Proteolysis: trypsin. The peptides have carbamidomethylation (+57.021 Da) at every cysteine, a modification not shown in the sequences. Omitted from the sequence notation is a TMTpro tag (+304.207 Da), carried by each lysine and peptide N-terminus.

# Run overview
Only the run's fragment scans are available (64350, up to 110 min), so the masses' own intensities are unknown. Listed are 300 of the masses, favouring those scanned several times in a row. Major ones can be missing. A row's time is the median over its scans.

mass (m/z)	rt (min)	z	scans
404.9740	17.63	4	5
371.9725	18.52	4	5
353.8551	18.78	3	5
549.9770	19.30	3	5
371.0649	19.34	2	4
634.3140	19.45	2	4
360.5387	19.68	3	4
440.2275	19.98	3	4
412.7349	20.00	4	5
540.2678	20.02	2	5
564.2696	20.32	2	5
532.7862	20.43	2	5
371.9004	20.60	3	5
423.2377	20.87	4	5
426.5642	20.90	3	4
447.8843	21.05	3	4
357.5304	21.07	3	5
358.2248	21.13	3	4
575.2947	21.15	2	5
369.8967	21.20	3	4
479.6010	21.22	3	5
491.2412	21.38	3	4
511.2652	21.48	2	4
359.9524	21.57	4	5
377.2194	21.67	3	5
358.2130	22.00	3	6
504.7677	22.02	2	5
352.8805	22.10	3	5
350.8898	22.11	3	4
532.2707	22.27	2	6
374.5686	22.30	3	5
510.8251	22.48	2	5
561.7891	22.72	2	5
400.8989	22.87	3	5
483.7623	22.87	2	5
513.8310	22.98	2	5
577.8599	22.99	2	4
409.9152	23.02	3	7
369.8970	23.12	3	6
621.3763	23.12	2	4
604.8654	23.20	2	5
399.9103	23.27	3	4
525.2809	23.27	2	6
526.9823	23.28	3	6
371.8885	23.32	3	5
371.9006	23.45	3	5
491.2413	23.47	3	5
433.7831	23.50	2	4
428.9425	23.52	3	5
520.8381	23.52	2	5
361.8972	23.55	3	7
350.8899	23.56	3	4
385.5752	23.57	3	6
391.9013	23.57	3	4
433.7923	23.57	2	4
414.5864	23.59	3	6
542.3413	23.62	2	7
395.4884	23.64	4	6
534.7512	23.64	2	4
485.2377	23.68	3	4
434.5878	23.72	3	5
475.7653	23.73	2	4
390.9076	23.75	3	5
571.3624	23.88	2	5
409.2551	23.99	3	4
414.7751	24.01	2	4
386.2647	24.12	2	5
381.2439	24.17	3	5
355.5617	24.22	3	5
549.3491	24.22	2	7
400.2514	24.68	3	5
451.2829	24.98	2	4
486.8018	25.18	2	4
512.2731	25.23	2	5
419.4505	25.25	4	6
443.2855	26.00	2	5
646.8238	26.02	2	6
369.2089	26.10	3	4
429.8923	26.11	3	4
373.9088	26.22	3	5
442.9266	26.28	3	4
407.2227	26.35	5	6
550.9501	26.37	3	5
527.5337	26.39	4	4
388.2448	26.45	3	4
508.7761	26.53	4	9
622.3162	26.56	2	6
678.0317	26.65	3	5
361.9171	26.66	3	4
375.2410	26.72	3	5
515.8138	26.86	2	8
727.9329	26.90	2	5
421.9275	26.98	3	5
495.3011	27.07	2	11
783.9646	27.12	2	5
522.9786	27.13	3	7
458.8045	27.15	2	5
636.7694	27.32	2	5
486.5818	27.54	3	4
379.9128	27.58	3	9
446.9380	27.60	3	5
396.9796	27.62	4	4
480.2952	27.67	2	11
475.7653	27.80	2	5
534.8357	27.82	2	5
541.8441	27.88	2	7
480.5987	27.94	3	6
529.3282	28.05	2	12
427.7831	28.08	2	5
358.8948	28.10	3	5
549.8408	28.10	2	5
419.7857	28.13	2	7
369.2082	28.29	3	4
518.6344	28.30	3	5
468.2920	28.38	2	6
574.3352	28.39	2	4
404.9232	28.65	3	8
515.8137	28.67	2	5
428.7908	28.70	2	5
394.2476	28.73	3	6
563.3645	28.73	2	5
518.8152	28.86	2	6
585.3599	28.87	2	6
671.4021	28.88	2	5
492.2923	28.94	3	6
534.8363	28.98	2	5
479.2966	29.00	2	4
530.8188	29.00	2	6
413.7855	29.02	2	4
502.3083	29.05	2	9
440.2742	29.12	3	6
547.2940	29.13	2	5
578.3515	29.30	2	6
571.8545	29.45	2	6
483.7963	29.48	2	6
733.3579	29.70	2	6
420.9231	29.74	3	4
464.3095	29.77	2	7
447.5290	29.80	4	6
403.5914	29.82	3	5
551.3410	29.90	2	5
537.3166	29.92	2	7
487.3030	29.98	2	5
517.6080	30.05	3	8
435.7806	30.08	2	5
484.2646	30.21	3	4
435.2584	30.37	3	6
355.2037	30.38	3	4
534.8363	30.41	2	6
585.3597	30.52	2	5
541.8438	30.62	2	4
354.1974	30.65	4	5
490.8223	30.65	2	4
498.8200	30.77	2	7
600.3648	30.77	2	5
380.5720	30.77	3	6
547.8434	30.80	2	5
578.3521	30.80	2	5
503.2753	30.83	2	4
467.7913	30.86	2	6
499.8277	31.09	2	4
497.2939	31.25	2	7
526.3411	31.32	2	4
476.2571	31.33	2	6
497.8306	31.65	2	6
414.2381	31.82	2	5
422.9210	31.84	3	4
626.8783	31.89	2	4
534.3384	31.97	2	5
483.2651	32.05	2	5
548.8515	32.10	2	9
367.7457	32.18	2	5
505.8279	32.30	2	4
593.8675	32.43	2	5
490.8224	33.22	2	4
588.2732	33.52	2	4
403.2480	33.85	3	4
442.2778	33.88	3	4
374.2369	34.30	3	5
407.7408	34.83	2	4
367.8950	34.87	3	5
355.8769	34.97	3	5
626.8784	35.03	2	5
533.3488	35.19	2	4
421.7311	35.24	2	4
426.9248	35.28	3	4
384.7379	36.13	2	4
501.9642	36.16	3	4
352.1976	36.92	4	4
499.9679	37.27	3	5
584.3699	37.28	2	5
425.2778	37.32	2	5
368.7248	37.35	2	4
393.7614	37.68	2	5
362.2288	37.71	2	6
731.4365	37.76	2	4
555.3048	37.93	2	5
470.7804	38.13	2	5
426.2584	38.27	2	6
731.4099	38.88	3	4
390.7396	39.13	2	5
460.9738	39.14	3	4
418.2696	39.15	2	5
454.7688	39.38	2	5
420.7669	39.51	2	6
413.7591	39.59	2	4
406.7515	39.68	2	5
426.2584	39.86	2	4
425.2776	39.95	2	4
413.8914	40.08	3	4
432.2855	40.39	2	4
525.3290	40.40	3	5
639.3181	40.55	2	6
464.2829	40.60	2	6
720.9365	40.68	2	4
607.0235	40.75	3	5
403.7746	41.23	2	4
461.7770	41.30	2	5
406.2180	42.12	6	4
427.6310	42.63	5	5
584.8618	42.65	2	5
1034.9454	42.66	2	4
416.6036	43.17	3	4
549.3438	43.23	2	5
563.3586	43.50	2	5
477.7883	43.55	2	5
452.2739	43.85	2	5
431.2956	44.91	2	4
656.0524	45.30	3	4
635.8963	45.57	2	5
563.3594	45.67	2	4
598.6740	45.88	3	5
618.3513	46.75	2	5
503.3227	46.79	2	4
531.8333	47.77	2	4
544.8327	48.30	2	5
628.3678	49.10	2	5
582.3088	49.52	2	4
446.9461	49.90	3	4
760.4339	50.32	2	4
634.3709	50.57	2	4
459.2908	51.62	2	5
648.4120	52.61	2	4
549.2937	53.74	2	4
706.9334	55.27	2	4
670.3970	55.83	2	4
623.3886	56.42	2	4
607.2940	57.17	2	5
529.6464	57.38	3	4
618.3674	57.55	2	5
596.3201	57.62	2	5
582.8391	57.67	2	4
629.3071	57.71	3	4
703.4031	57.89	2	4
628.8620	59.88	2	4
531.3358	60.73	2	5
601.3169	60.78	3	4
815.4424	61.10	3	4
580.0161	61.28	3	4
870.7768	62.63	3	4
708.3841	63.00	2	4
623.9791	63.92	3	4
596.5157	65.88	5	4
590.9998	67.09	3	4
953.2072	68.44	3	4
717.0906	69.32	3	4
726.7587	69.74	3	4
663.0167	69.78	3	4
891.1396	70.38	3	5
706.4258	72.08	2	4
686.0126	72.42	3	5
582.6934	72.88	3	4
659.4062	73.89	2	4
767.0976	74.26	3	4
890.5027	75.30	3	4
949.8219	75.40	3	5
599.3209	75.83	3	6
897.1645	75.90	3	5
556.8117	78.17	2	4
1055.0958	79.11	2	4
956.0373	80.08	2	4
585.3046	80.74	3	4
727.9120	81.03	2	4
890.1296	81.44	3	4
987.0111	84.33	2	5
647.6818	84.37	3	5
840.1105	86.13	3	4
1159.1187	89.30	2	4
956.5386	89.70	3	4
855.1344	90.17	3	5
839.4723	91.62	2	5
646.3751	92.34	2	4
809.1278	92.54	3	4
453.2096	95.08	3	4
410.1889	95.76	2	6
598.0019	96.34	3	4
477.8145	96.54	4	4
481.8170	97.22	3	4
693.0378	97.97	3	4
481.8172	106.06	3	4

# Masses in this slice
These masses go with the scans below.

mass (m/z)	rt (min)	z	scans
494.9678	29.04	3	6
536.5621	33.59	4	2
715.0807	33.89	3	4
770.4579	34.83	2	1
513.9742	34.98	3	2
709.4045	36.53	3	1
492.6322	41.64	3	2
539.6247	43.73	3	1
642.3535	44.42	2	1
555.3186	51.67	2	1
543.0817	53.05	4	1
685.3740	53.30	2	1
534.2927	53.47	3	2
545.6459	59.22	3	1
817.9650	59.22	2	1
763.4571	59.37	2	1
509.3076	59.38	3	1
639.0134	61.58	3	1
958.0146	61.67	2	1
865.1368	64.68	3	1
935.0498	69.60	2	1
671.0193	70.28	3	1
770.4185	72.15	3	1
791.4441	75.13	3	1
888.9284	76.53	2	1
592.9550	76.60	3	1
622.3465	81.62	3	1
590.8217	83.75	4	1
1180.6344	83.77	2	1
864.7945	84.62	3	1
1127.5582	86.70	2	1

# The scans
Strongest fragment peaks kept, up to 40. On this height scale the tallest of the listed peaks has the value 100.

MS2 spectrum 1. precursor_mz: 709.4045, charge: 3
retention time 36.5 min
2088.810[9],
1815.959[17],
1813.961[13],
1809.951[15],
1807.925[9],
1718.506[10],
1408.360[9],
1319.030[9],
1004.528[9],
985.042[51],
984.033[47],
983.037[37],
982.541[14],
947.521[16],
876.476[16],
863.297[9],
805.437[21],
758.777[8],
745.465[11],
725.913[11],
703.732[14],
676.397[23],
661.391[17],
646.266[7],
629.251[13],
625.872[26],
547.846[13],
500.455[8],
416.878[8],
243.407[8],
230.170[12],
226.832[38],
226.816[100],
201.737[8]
Shortlist:
1. KQQEQAEGN[Ammonia-loss]AK - 40%
Identified fragments:
625.872 → b5²⁺
661.391 → b6²⁺
676.397 → y4
703.732 → precursor-NH3³⁺
725.913 → b7²⁺
805.437 → y5
876.476 → y6
1004.528 → y7

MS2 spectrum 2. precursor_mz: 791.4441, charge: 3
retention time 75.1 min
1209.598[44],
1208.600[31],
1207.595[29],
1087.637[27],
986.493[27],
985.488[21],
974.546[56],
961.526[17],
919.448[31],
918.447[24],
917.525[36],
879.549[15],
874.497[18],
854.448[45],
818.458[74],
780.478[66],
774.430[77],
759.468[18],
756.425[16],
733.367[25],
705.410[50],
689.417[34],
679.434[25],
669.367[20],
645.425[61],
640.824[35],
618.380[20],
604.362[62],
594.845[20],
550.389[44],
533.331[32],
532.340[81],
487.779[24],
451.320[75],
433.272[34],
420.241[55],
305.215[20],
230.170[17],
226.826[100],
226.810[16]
Shortlist:
1. EALAEVGITGM[Oxidation]TVTEVK - 99%
Identified fragments:
305.215 → cleaved tag
451.320 → y1
550.389 → y2
618.380 → b3
679.434 → y3
689.417 → b4
780.478 → y4
818.458 → b5
879.549 → y5
917.525 → b6
961.526 → y16-NH3²⁺
974.546 → b7
1087.637 → b8
Probably co-isolated: QVINDSMDIMGGAGISM[Oxidation]GPR, charge 3, m/z 790.39; its peaks: b2 532.340, b3 645.425, y7 733.367, b4 759.468, b5 874.497, y10 918.447, b8 1207.595

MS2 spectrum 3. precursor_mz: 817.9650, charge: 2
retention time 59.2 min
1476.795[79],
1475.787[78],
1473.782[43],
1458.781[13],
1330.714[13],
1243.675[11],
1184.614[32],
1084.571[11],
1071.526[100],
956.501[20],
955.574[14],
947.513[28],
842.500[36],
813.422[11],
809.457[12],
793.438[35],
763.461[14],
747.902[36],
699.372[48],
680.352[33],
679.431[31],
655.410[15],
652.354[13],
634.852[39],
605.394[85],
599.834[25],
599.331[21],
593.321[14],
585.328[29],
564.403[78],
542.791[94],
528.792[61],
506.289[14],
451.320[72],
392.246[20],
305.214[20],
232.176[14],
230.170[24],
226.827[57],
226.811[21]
Shortlist:
1. SNSSIYDIK - 99%
Identified fragments:
305.214 → cleaved tag
392.246 → b1
451.320 → y1
506.289 → b2
564.403 → y2
593.321 → b3
652.354 → a4
679.431 → y3
680.352 → b4
793.438 → b5
809.457 → precursor-NH3²⁺
842.500 → y4
955.574 → y5
956.501 → b6
1071.526 → b7
1184.614 → b8
1243.675 → y8

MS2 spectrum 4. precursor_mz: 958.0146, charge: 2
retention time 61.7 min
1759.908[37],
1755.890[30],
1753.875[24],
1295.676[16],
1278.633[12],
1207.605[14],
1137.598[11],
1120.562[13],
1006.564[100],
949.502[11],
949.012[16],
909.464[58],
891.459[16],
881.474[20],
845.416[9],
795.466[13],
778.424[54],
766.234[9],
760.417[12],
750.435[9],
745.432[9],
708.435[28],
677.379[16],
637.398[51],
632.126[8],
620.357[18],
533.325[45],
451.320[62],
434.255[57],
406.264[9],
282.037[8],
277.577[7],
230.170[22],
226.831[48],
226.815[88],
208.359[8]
Shortlist:
1. EVSGTMPNSAWK - 99%
Identified fragments:
406.264 → a1
434.255 → b1
451.320 → y1
533.325 → b2
620.357 → b3
637.398 → y2
677.379 → b4
708.435 → y3
750.435 → a5
760.417 → b5-H2O
778.424 → b5
795.466 → y4
881.474 → a6
891.459 → b6-H2O
909.464 → b6
949.012 → precursor-H2O²⁺
949.502 → precursor-NH3²⁺
1006.564 → y6
1120.562 → b8
1137.598 → y7
1207.605 → b9
1278.633 → b10
1295.676 → y9

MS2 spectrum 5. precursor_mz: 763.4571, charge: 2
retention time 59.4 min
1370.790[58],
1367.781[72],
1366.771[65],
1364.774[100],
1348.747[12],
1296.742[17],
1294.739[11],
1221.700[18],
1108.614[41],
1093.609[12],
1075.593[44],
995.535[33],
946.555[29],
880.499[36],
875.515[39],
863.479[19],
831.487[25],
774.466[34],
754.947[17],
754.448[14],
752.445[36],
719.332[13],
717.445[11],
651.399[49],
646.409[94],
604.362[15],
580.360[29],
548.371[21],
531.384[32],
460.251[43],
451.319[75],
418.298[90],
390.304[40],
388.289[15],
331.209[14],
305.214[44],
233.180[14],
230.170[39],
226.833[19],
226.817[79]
Shortlist:
1. LLDQTAEK - 99%
Identified fragments:
305.214 → cleaved tag
390.304 → a1
418.298 → b1
451.319 → y1
531.384 → b2
580.360 → y2
646.409 → b3
651.399 → y3
752.445 → y4
754.448 → precursor-H2O²⁺
754.947 → precursor-NH3²⁺
774.466 → b4
863.479 → y5-NH3
875.515 → b5
880.499 → y5
946.555 → b6
995.535 → y6
1075.593 → b7
1108.614 → y7

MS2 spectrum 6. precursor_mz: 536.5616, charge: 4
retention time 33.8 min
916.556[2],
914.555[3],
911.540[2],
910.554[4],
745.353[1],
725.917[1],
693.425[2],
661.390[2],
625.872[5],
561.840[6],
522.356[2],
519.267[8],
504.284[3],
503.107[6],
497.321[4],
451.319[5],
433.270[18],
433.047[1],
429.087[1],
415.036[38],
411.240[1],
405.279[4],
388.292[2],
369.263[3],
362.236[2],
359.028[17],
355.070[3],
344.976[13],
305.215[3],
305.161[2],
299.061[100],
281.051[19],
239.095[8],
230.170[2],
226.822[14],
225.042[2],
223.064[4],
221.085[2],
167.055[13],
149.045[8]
Shortlist:
1. KQQEQAEGNAK - 90%
Identified fragments:
305.215 → cleaved tag
369.263 → b1²⁺
451.319 → y1
497.321 → b3²⁺
522.356 → y2
561.840 → b4²⁺
625.872 → b5²⁺
661.390 → b6²⁺
693.425 → y4
725.917 → b7²⁺

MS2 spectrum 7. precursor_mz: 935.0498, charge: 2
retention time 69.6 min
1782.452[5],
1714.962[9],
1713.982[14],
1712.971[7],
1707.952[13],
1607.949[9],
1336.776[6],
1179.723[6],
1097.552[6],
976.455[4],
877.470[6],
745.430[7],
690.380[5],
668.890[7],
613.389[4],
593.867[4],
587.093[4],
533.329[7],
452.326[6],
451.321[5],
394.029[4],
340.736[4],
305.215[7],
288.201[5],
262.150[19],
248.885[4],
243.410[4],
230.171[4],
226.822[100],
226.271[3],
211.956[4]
Shortlist:
1. LDVKDIVTDSR - 90%
Identified fragments:
262.150 → y2
305.215 → cleaved tag
533.329 → b2
668.890 → y9²⁺
690.380 → y6
1179.723 → b5
1336.776 → y9
1607.949 → b9

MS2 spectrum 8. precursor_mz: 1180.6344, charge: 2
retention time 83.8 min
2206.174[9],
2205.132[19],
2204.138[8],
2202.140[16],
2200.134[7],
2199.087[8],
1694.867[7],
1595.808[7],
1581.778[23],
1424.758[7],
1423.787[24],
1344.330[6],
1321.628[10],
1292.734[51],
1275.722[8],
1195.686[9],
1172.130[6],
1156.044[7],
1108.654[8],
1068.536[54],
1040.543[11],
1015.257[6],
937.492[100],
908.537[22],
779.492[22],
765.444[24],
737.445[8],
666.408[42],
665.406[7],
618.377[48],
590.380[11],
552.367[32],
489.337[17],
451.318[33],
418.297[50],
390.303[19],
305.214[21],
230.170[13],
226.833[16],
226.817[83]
Shortlist:
1. LAEFGDMPSSLEINTK - 99%
Identified fragments:
305.214 → cleaved tag
390.303 → a1
418.297 → b1
451.318 → y1
489.337 → b2
552.367 → y2
590.380 → a3
618.377 → b3
666.408 → y3
765.444 → b4
779.492 → y4
908.537 → y5
937.492 → b6
1040.543 → a7
1068.536 → b7
1108.654 → y7
1172.130 → precursor-NH3²⁺
1195.686 → y8
1275.722 → y9-NH3
1292.734 → y9
1321.628 → b10-H2O
1423.787 → y10
1581.778 → b12
1595.808 → y12
1694.867 → b13

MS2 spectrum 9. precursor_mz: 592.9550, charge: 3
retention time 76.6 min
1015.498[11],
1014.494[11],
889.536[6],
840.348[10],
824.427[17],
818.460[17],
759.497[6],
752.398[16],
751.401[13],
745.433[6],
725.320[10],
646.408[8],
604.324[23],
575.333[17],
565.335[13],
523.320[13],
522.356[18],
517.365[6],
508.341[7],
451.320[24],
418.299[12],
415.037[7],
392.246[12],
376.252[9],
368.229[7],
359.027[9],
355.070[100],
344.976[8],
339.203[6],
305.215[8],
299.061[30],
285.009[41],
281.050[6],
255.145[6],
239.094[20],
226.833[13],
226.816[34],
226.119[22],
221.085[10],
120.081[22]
Shortlist:
1. AFWDIDYNSGER - 90%
Identified fragments:
120.081 → Imm-F
305.215 → cleaved tag
376.252 → b1
523.320 → b2
725.320 → y6
824.427 → b4
840.348 → y7

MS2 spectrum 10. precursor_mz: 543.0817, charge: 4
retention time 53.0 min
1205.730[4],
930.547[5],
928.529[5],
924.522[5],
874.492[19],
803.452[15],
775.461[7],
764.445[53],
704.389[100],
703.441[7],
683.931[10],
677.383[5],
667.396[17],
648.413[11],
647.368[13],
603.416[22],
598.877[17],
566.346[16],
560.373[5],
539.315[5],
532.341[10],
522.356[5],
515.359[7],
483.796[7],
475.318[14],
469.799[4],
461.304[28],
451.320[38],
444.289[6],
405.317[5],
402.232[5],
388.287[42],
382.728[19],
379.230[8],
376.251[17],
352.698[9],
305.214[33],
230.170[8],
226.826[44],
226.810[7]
Shortlist:
1. AVGDGVAVKPTDK - 99%
Identified fragments:
305.214 → cleaved tag
376.251 → b1
382.728 → y4²⁺
451.320 → y1
475.318 → b2
532.341 → b3
566.346 → y2
598.877 → y5²⁺
603.416 → int. AVK
647.368 → b4
648.413 → y6²⁺
667.396 → y3
683.931 → y7²⁺
703.441 → b9²⁺
704.389 → b5
764.445 → y4
775.461 → a6
803.452 → b6
874.492 → b7

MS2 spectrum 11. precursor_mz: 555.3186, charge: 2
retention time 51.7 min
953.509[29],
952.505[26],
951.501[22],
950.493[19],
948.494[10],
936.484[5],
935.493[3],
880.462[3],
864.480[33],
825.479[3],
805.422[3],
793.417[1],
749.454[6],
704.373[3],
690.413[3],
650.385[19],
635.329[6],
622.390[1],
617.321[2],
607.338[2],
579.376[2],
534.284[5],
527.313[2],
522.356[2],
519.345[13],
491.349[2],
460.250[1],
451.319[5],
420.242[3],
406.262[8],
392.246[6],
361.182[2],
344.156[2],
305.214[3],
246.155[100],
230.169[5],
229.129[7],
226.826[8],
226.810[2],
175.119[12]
Shortlist:
1. TLMVDAR - 99%
Identified fragments:
175.119 → y1
229.129 → y2-NH3
246.155 → y2
305.214 → cleaved tag
344.156 → y3-NH3
361.182 → y3
406.262 → b1
460.250 → y4
491.349 → a2
519.345 → b2
622.390 → a3
650.385 → b3
704.373 → y6
749.454 → b4
864.480 → b5

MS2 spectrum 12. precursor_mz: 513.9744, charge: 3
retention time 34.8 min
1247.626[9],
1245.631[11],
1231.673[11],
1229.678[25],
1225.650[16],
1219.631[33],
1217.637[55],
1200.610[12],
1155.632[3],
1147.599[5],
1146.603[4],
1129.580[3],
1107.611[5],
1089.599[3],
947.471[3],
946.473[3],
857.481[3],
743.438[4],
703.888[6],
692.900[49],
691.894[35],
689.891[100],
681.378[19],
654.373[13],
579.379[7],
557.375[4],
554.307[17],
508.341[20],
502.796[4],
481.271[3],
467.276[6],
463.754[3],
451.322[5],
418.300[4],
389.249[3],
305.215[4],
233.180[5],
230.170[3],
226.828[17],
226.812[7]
Shortlist:
1. LREGNSAGK - 90%
Identified fragments:
305.215 → cleaved tag
418.300 → b1
451.322 → y1
481.271 → b6²⁺
508.341 → y2
557.375 → b2-NH3
579.379 → y3
743.438 → b4-NH3
857.481 → b5-NH3
1089.599 → b8

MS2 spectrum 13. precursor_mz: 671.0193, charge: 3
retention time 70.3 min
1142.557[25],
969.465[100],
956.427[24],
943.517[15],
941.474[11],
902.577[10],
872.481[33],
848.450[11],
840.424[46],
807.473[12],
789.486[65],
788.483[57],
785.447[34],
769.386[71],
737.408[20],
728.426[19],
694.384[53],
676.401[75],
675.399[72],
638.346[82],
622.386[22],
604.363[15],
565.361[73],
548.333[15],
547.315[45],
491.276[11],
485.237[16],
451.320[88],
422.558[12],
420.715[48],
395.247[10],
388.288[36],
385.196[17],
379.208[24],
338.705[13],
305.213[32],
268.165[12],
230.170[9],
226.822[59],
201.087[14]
Shortlist:
1. GFEMAEVASGYNK - 99%
Identified fragments:
201.087 → int. AE
305.213 → cleaved tag
451.320 → y1
548.333 → y2-NH3
565.361 → y2
638.346 → b3
728.426 → y3
769.386 → b4
785.447 → y4
840.424 → b5
872.481 → y5
941.474 → a6
943.517 → y6
969.465 → b6

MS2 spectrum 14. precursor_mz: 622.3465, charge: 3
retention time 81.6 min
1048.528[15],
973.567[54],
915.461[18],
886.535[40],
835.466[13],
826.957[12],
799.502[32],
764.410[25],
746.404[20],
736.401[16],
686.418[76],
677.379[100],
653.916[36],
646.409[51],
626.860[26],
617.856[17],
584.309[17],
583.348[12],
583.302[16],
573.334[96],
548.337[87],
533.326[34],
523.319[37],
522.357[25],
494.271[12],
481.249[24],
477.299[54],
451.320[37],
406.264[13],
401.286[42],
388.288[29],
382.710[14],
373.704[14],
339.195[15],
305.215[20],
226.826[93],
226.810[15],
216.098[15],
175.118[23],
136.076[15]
Shortlist:
1. TAAESQSSLLGDLIR - 99%
Identified fragments:
175.118 → y1
216.098 → int. SQ
305.215 → cleaved tag
401.286 → y3
406.264 → b1
477.299 → b2
548.337 → b3
573.334 → y5
677.379 → b4
686.418 → y6
746.404 → b5-H2O
764.410 → b5
799.502 → y7
886.535 → y8
973.567 → y9
1048.528 → b8-H2O

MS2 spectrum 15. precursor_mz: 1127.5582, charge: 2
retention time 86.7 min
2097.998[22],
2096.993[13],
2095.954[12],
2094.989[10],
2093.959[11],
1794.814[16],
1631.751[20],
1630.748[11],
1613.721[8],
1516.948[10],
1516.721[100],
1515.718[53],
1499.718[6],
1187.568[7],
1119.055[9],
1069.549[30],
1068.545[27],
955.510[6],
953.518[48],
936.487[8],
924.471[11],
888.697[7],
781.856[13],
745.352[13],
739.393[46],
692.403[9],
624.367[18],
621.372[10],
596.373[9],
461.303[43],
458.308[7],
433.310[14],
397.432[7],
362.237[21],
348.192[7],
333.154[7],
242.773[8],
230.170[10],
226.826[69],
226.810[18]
Shortlist:
1. GVYN[Deamidated]GQFDDNFAYLLGR - 99%
Identified fragments:
333.154 → int. GQF
348.192 → int. AYL
362.237 → b1
433.310 → a2
458.308 → y4
461.303 → b2
596.373 → a3
621.372 → y5
624.367 → b3
692.403 → y6
739.393 → b4
924.471 → b6
936.487 → y8-NH3
953.518 → y8
1068.545 → y9
1069.549 → y9 13C
1515.718 → y13
1613.721 → y14-NH3
1630.748 → y14
1631.751 → y14 13C

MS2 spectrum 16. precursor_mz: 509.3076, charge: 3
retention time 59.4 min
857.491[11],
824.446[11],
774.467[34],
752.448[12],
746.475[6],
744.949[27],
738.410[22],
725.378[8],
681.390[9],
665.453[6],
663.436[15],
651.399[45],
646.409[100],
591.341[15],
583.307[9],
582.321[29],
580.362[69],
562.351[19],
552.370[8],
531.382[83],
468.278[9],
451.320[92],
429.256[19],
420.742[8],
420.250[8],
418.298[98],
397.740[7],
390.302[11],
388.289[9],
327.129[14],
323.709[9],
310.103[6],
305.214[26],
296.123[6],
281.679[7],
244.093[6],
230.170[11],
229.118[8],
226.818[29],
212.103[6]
The same neutral mass as scan 5, at another charge and at about the same time. Recurring here: that scan's b1, b2, b3, b4, y1, y2, y3 and y4.
Shortlist:
1. LLDQTAEK - 99%
Identified fragments:
229.118 → int. LD
244.093 → int. DQ
281.679 → y2-H2O²⁺
305.214 → cleaved tag
390.302 → a1
418.298 → b1
451.320 → y1
531.382 → b2
562.351 → y2-H2O
580.362 → y2
646.409 → b3
651.399 → y3
746.475 → a4
752.448 → y4
774.467 → b4

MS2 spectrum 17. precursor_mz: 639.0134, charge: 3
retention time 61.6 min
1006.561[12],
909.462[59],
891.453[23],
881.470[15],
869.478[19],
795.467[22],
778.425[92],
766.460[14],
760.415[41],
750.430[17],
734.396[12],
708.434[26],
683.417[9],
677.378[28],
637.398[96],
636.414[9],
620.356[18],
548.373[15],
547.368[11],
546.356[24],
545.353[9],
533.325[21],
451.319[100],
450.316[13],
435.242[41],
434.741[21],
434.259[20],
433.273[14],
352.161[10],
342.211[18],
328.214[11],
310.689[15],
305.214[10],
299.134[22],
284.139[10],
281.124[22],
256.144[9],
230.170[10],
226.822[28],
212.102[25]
Same neutral mass as scan 4, in a different charge state and at about the same time. Recurring here: that scan's b4, b5, b6, y1, y2, y3, y4 and y6.
Shortlist:
1. EVSGTMPNSAWK - 99%
Identified fragments:
212.102 → int. PN
281.124 → int. PNS-H2O
299.134 → int. PNS
305.214 → cleaved tag
310.689 → y2-NH3²⁺
434.259 → b1
451.319 → y1
533.325 → b2
620.356 → b3
637.398 → y2
677.378 → b4
708.434 → y3
750.430 → a5
760.415 → b5-H2O
778.425 → b5
795.467 → y4
881.470 → a6
891.453 → b6-H2O
909.462 → b6
1006.561 → y6

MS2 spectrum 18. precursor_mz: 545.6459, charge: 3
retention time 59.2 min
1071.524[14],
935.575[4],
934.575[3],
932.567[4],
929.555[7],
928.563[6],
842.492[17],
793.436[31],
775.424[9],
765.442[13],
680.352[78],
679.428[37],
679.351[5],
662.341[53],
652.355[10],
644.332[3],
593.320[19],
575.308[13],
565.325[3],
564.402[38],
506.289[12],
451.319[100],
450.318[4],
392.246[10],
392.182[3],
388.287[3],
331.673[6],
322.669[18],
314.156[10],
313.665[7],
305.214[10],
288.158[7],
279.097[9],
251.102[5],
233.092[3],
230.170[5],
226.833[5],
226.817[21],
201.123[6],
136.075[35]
The same neutral mass as scan 3, in a different charge state and at about the same time. Recurring here: that scan's b3, b4, b5, b7, y1, y2, y3 and y4.
Shortlist:
1. SNSSIYDIK - 99%
Identified fragments:
136.075 → Imm-Y
201.123 → int. SI
251.102 → int. YD-CO
279.097 → int. YD
305.214 → cleaved tag
392.182 → int. IYD
392.246 → b1
451.319 → y1
506.289 → b2
564.402 → y2
565.325 → y7²⁺
575.308 → b3-H2O
593.320 → b3
652.355 → a4
662.341 → b4-H2O
679.428 → y3
680.352 → b4
765.442 → a5
775.424 → b5-H2O
793.436 → b5
842.492 → y4
1071.524 → b7

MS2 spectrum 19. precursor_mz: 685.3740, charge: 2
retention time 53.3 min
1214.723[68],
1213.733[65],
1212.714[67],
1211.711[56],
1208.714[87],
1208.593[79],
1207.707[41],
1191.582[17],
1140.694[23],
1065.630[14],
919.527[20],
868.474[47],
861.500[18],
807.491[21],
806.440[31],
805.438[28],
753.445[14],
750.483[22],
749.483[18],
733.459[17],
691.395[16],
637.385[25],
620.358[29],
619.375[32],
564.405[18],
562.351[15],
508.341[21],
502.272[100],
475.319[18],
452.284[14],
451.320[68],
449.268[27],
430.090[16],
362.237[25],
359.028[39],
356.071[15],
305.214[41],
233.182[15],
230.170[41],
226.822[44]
Shortlist:
1. FTSLDQAQR - 90%
Identified fragments:
305.214 → cleaved tag
452.284 → b1
502.272 → y4
753.445 → b4
868.474 → b5

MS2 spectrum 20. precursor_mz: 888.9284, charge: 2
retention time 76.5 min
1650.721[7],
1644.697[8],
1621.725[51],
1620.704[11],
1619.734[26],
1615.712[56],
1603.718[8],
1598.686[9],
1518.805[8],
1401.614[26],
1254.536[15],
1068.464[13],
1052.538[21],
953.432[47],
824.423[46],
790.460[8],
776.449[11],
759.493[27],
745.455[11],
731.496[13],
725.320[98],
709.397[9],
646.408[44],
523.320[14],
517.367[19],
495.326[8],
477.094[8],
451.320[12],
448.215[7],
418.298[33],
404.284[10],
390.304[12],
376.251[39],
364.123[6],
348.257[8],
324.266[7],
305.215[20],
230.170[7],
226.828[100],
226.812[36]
The same neutral mass as scan 9, at another charge and at about the same time. Shared peaks include that scan's b1, b2, b4 and y6.
Shortlist:
1. AFWDIDYNSGER - 99%
Identified fragments:
305.215 → cleaved tag
348.257 → a1
376.251 → b1
448.215 → y4
495.326 → a2
523.320 → b2
709.397 → b3
725.320 → y6
824.423 → b4
953.432 → y8
1052.538 → b6
1068.464 → y9
1254.536 → y10
1401.614 → y11

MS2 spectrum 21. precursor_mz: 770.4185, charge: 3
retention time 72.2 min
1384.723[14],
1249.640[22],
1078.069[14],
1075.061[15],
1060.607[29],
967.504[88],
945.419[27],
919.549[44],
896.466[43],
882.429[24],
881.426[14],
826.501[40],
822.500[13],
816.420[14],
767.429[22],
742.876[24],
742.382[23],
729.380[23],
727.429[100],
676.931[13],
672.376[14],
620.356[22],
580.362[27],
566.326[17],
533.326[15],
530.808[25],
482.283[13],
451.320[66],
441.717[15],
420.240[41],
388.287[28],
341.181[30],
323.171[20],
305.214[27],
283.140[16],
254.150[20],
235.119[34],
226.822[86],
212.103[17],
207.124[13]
Shortlist: no reliable match

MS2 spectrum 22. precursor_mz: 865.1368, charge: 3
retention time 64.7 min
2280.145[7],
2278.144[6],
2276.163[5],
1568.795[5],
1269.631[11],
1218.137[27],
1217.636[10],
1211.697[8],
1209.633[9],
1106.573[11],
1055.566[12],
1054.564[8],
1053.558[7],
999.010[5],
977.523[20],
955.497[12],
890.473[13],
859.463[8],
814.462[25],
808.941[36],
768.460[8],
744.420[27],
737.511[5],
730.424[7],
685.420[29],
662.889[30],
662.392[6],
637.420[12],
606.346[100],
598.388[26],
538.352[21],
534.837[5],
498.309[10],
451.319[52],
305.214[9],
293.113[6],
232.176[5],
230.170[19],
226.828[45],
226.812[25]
Shortlist:
1. KNGSTDIYEYESFK - 99%
Identified fragments:
293.113 → int. YE
305.214 → cleaved tag
451.319 → y1
498.309 → b4²⁺
598.388 → y2
606.346 → b6²⁺
662.889 → b7²⁺
685.420 → y3
737.511 → b1
744.420 → b8²⁺
808.941 → b9²⁺
814.462 → y4
859.463 → precursor-NH3³⁺
890.473 → b10²⁺
977.523 → y5
1106.573 → y6
1211.697 → b6
1269.631 → y7

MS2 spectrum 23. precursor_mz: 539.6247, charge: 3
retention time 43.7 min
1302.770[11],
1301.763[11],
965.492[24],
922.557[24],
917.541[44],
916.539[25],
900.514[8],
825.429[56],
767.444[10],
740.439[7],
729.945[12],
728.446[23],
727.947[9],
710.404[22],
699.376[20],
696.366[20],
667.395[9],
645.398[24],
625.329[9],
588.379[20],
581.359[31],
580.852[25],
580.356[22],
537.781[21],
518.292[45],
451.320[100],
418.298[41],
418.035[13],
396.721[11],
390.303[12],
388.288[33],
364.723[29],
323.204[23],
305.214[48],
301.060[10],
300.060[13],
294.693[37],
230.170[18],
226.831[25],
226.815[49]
Shortlist:
1. LYEDM[Oxidation]GHK - 99%
Identified fragments:
294.693 → y2²⁺
305.214 → cleaved tag
323.204 → y3²⁺
364.723 → y4-CH4SO²⁺
390.303 → a1
396.721 → y4²⁺
418.298 → b1
451.320 → y1
518.292 → precursor-CH4SO³⁺
581.359 → b2
588.379 → y2
645.398 → y3
710.404 → b3
825.429 → b4
965.492 → b6-CH4SO

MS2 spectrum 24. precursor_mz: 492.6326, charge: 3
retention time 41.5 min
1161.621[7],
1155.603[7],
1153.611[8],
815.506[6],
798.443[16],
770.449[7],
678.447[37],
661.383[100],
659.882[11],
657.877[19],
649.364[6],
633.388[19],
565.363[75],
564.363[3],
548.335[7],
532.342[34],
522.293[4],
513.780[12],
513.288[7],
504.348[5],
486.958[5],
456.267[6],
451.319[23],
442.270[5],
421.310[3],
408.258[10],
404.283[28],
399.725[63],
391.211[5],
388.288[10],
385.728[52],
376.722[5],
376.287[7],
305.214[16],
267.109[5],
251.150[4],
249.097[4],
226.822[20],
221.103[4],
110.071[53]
Shortlist:
1. VQEHLNK - 99%
Identified fragments:
110.071 → Imm-H
249.097 → int. EH-H2O
251.150 → int. HL
267.109 → int. EH
305.214 → cleaved tag
376.287 → a1
391.211 → b4-NH3²⁺
399.725 → b4²⁺
404.283 → b1
408.258 → y4²⁺
451.319 → y1
456.267 → b5²⁺
486.958 → precursor-NH3³⁺
504.348 → a2
513.288 → b6²⁺
532.342 → b2
548.335 → y2-NH3
565.363 → y2
633.388 → a3
661.383 → b3
678.447 → y3
770.449 → a4
798.443 → b4
815.506 → y4

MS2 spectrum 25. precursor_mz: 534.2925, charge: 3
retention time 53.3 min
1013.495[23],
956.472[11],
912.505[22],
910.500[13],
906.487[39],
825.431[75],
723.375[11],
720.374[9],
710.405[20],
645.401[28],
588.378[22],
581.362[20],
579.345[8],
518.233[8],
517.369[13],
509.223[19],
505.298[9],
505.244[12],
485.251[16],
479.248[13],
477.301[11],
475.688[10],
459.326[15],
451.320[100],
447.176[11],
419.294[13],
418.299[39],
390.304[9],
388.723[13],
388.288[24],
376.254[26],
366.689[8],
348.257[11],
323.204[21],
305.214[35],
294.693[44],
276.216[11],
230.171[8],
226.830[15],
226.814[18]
Relative to scan 23, the neutral mass is about 16.00 Da lighter. The peaks in common include scan 23's b2, b3, b4, y1, y2, y2²⁺, y3 and y3²⁺. Shifted by that mass, divided by the ion's charge: that scan's y4²⁺ to 388.723.
Shortlist:
1. LYEDMGHK - 99%
Identified fragments:
294.693 → y2²⁺
305.214 → cleaved tag
323.204 → y3²⁺
388.723 → y4²⁺
390.304 → a1
418.299 → b1
451.320 → y1
581.362 → b2
588.378 → y2
645.401 → y3
710.405 → b3
825.431 → b4
956.472 → b5
1013.495 → b6

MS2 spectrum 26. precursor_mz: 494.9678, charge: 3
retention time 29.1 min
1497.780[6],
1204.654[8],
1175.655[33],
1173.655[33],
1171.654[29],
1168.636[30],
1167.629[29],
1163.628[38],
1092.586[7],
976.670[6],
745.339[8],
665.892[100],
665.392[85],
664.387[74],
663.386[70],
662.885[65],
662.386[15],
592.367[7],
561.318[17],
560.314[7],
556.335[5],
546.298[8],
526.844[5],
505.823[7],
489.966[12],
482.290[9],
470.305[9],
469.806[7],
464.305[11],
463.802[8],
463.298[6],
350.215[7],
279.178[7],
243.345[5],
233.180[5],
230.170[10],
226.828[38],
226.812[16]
Shortlist: no reliable match

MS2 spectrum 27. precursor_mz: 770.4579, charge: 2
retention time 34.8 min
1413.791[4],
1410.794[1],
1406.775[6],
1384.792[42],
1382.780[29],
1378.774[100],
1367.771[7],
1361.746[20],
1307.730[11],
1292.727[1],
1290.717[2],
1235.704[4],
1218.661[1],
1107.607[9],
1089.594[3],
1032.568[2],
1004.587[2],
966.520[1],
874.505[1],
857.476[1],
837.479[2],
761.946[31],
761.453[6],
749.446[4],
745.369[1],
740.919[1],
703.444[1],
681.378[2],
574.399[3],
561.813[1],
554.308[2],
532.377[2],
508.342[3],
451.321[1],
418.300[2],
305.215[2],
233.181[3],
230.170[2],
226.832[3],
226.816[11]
Same neutral mass as scan 12, in a different charge state and at about the same time. The peaks in common include scan 12's b1, b8, y1 and y2.
Shortlist:
1. LREGNSAGK - 99%
Identified fragments:
305.215 → cleaved tag
418.300 → b1
451.321 → y1
508.342 → y2
561.813 → y8²⁺
574.399 → b2
703.444 → b3
761.453 → precursor-H2O²⁺
761.946 → precursor-NH3²⁺
837.479 → y6
857.476 → b5-NH3
874.505 → b5
966.520 → y7
1004.587 → a7
1032.568 → b7
1089.594 → b8

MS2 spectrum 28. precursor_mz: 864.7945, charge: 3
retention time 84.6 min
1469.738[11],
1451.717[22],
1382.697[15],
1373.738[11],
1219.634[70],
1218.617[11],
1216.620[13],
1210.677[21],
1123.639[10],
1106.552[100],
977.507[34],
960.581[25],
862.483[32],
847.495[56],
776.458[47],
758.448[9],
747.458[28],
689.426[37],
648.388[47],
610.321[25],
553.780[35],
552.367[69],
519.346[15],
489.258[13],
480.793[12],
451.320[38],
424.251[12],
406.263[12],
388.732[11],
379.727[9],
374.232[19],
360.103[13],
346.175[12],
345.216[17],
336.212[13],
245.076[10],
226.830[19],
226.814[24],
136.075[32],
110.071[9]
Shortlist:
1. TIEVDDELYSYIASHTK - 99%
Identified fragments:
110.071 → Imm-H
136.075 → Imm-Y
245.076 → int. DE
336.212 → y3-H2O²⁺
345.216 → y3²⁺
360.103 → int. DDE
379.727 → y4-H2O²⁺
388.732 → y4²⁺
406.263 → b1
424.251 → y5²⁺
451.320 → y1
480.793 → y6²⁺
519.346 → b2
552.367 → y2
648.388 → b3
689.426 → y3
747.458 → b4
758.448 → y4-H2O
776.458 → y4
847.495 → y5
862.483 → b5
960.581 → y6
977.507 → b6
1106.552 → b7
1123.639 → y7
1210.677 → y8
1219.634 → b8
1373.738 → y9
1382.697 → b9
1451.717 → b10-H2O
1469.738 → b10

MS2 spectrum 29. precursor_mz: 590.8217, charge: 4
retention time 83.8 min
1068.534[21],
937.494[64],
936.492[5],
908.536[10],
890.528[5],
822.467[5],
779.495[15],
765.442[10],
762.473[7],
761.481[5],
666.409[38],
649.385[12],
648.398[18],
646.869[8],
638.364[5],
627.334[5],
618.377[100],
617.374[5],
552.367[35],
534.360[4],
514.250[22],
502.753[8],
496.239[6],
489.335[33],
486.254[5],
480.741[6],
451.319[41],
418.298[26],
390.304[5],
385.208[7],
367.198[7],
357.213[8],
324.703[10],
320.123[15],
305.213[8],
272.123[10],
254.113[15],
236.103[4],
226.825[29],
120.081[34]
The same neutral mass as scan 8, in a different charge state and at about the same time. Shared peaks include scan 8's b4, b6, b7, y1, y2, y3, y4 and y5.
Shortlist:
1. LAEFGDMPSSLEINTK - 99%
Identified fragments:
120.081 → Imm-F
254.113 → int. PSS-H2O
272.123 → int. PSS
305.213 → cleaved tag
320.123 → int. FGD
324.703 → y3-H2O²⁺
385.208 → int. PSSL
390.304 → a1
418.298 → b1
451.319 → y1
489.335 → b2
514.250 → int. PSSLE
534.360 → y2-H2O
552.367 → y2
618.377 → b3
627.334 → int. PSSLEI
638.364 → y9-NH3²⁺
646.869 → y9²⁺
648.398 → y3-H2O
649.385 → y3-NH3
666.409 → y3
761.481 → y4-H2O
762.473 → y4-NH3
765.442 → b4
779.495 → y4
822.467 → b5
890.528 → y5-H2O
908.536 → y5
937.494 → b6
1068.534 → b7

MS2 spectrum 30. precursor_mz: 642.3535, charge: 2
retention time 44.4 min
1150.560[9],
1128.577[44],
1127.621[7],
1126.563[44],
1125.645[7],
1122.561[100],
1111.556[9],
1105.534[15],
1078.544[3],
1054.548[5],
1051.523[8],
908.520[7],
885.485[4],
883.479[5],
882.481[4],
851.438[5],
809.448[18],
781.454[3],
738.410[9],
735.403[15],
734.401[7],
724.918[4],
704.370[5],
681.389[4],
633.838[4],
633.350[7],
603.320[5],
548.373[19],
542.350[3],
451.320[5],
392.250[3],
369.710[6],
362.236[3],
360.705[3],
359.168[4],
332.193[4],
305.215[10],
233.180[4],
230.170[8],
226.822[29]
Shortlist:
1. GAFTGAVSNR - 99%
Identified fragments:
305.215 → cleaved tag
359.168 → y3-NH3
362.236 → b1
603.320 → y6
633.350 → precursor-H2O²⁺
633.838 → precursor-NH3²⁺
681.389 → b4
704.370 → y7
738.410 → b5
781.454 → a6
809.448 → b6
851.438 → y8
908.520 → b7

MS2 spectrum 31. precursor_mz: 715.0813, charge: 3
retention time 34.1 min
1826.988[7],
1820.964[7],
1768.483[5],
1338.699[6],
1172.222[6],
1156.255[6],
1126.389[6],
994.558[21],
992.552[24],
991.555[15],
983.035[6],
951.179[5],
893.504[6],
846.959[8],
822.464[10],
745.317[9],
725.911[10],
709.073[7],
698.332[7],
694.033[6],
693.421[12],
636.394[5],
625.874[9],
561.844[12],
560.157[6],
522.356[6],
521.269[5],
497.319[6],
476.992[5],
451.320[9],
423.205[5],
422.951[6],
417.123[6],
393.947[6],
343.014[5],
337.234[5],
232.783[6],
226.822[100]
The same neutral mass as scan 6, at another charge and at about the same time. The peaks in common include that scan's b3²⁺, b4²⁺, b5²⁺, b7²⁺, y1, y2 and y4.
Shortlist:
1. KQQEQAEGNAK - 99%
Identified fragments:
451.320 → y1
497.319 → b3²⁺
522.356 → y2
561.844 → b4²⁺
625.874 → b5²⁺
636.394 → y3
693.421 → y4
709.073 → precursor-H2O³⁺
725.911 → b7²⁺
822.464 → y5
846.959 → b10²⁺
893.504 → y6

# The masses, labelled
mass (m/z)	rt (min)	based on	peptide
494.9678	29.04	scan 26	unknown
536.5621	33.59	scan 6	KQQEQAEGNAK
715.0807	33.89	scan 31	KQQEQAEGNAK
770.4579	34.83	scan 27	LREGNSAGK
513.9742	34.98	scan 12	LREGNSAGK
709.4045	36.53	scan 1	KQQEQAEGN[Ammonia-loss]AK (only a guess)
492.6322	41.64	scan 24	VQEHLNK
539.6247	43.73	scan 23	LYEDM[Oxidation]GHK
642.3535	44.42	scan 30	GAFTGAVSNR
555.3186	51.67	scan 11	TLMVDAR
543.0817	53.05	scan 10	AVGDGVAVKPTDK
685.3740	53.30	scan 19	FTSLDQAQR
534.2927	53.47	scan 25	LYEDMGHK
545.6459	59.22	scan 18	SNSSIYDIK
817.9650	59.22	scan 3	SNSSIYDIK
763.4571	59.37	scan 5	LLDQTAEK
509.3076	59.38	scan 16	LLDQTAEK
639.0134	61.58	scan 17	EVSGTMPNSAWK
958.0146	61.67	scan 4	EVSGTMPNSAWK
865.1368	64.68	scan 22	KNGSTDIYEYESFK
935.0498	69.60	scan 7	LDVKDIVTDSR
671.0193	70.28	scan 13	GFEMAEVASGYNK
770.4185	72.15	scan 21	unknown
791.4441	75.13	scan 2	EALAEVGITGM[Oxidation]TVTEVK
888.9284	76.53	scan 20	AFWDIDYNSGER
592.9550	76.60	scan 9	AFWDIDYNSGER
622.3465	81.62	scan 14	TAAESQSSLLGDLIR
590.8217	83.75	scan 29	LAEFGDMPSSLEINTK
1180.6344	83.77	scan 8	LAEFGDMPSSLEINTK
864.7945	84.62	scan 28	TIEVDDELYSYIASHTK
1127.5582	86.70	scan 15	GVYN[Deamidated]GQFDDNFAYLLGR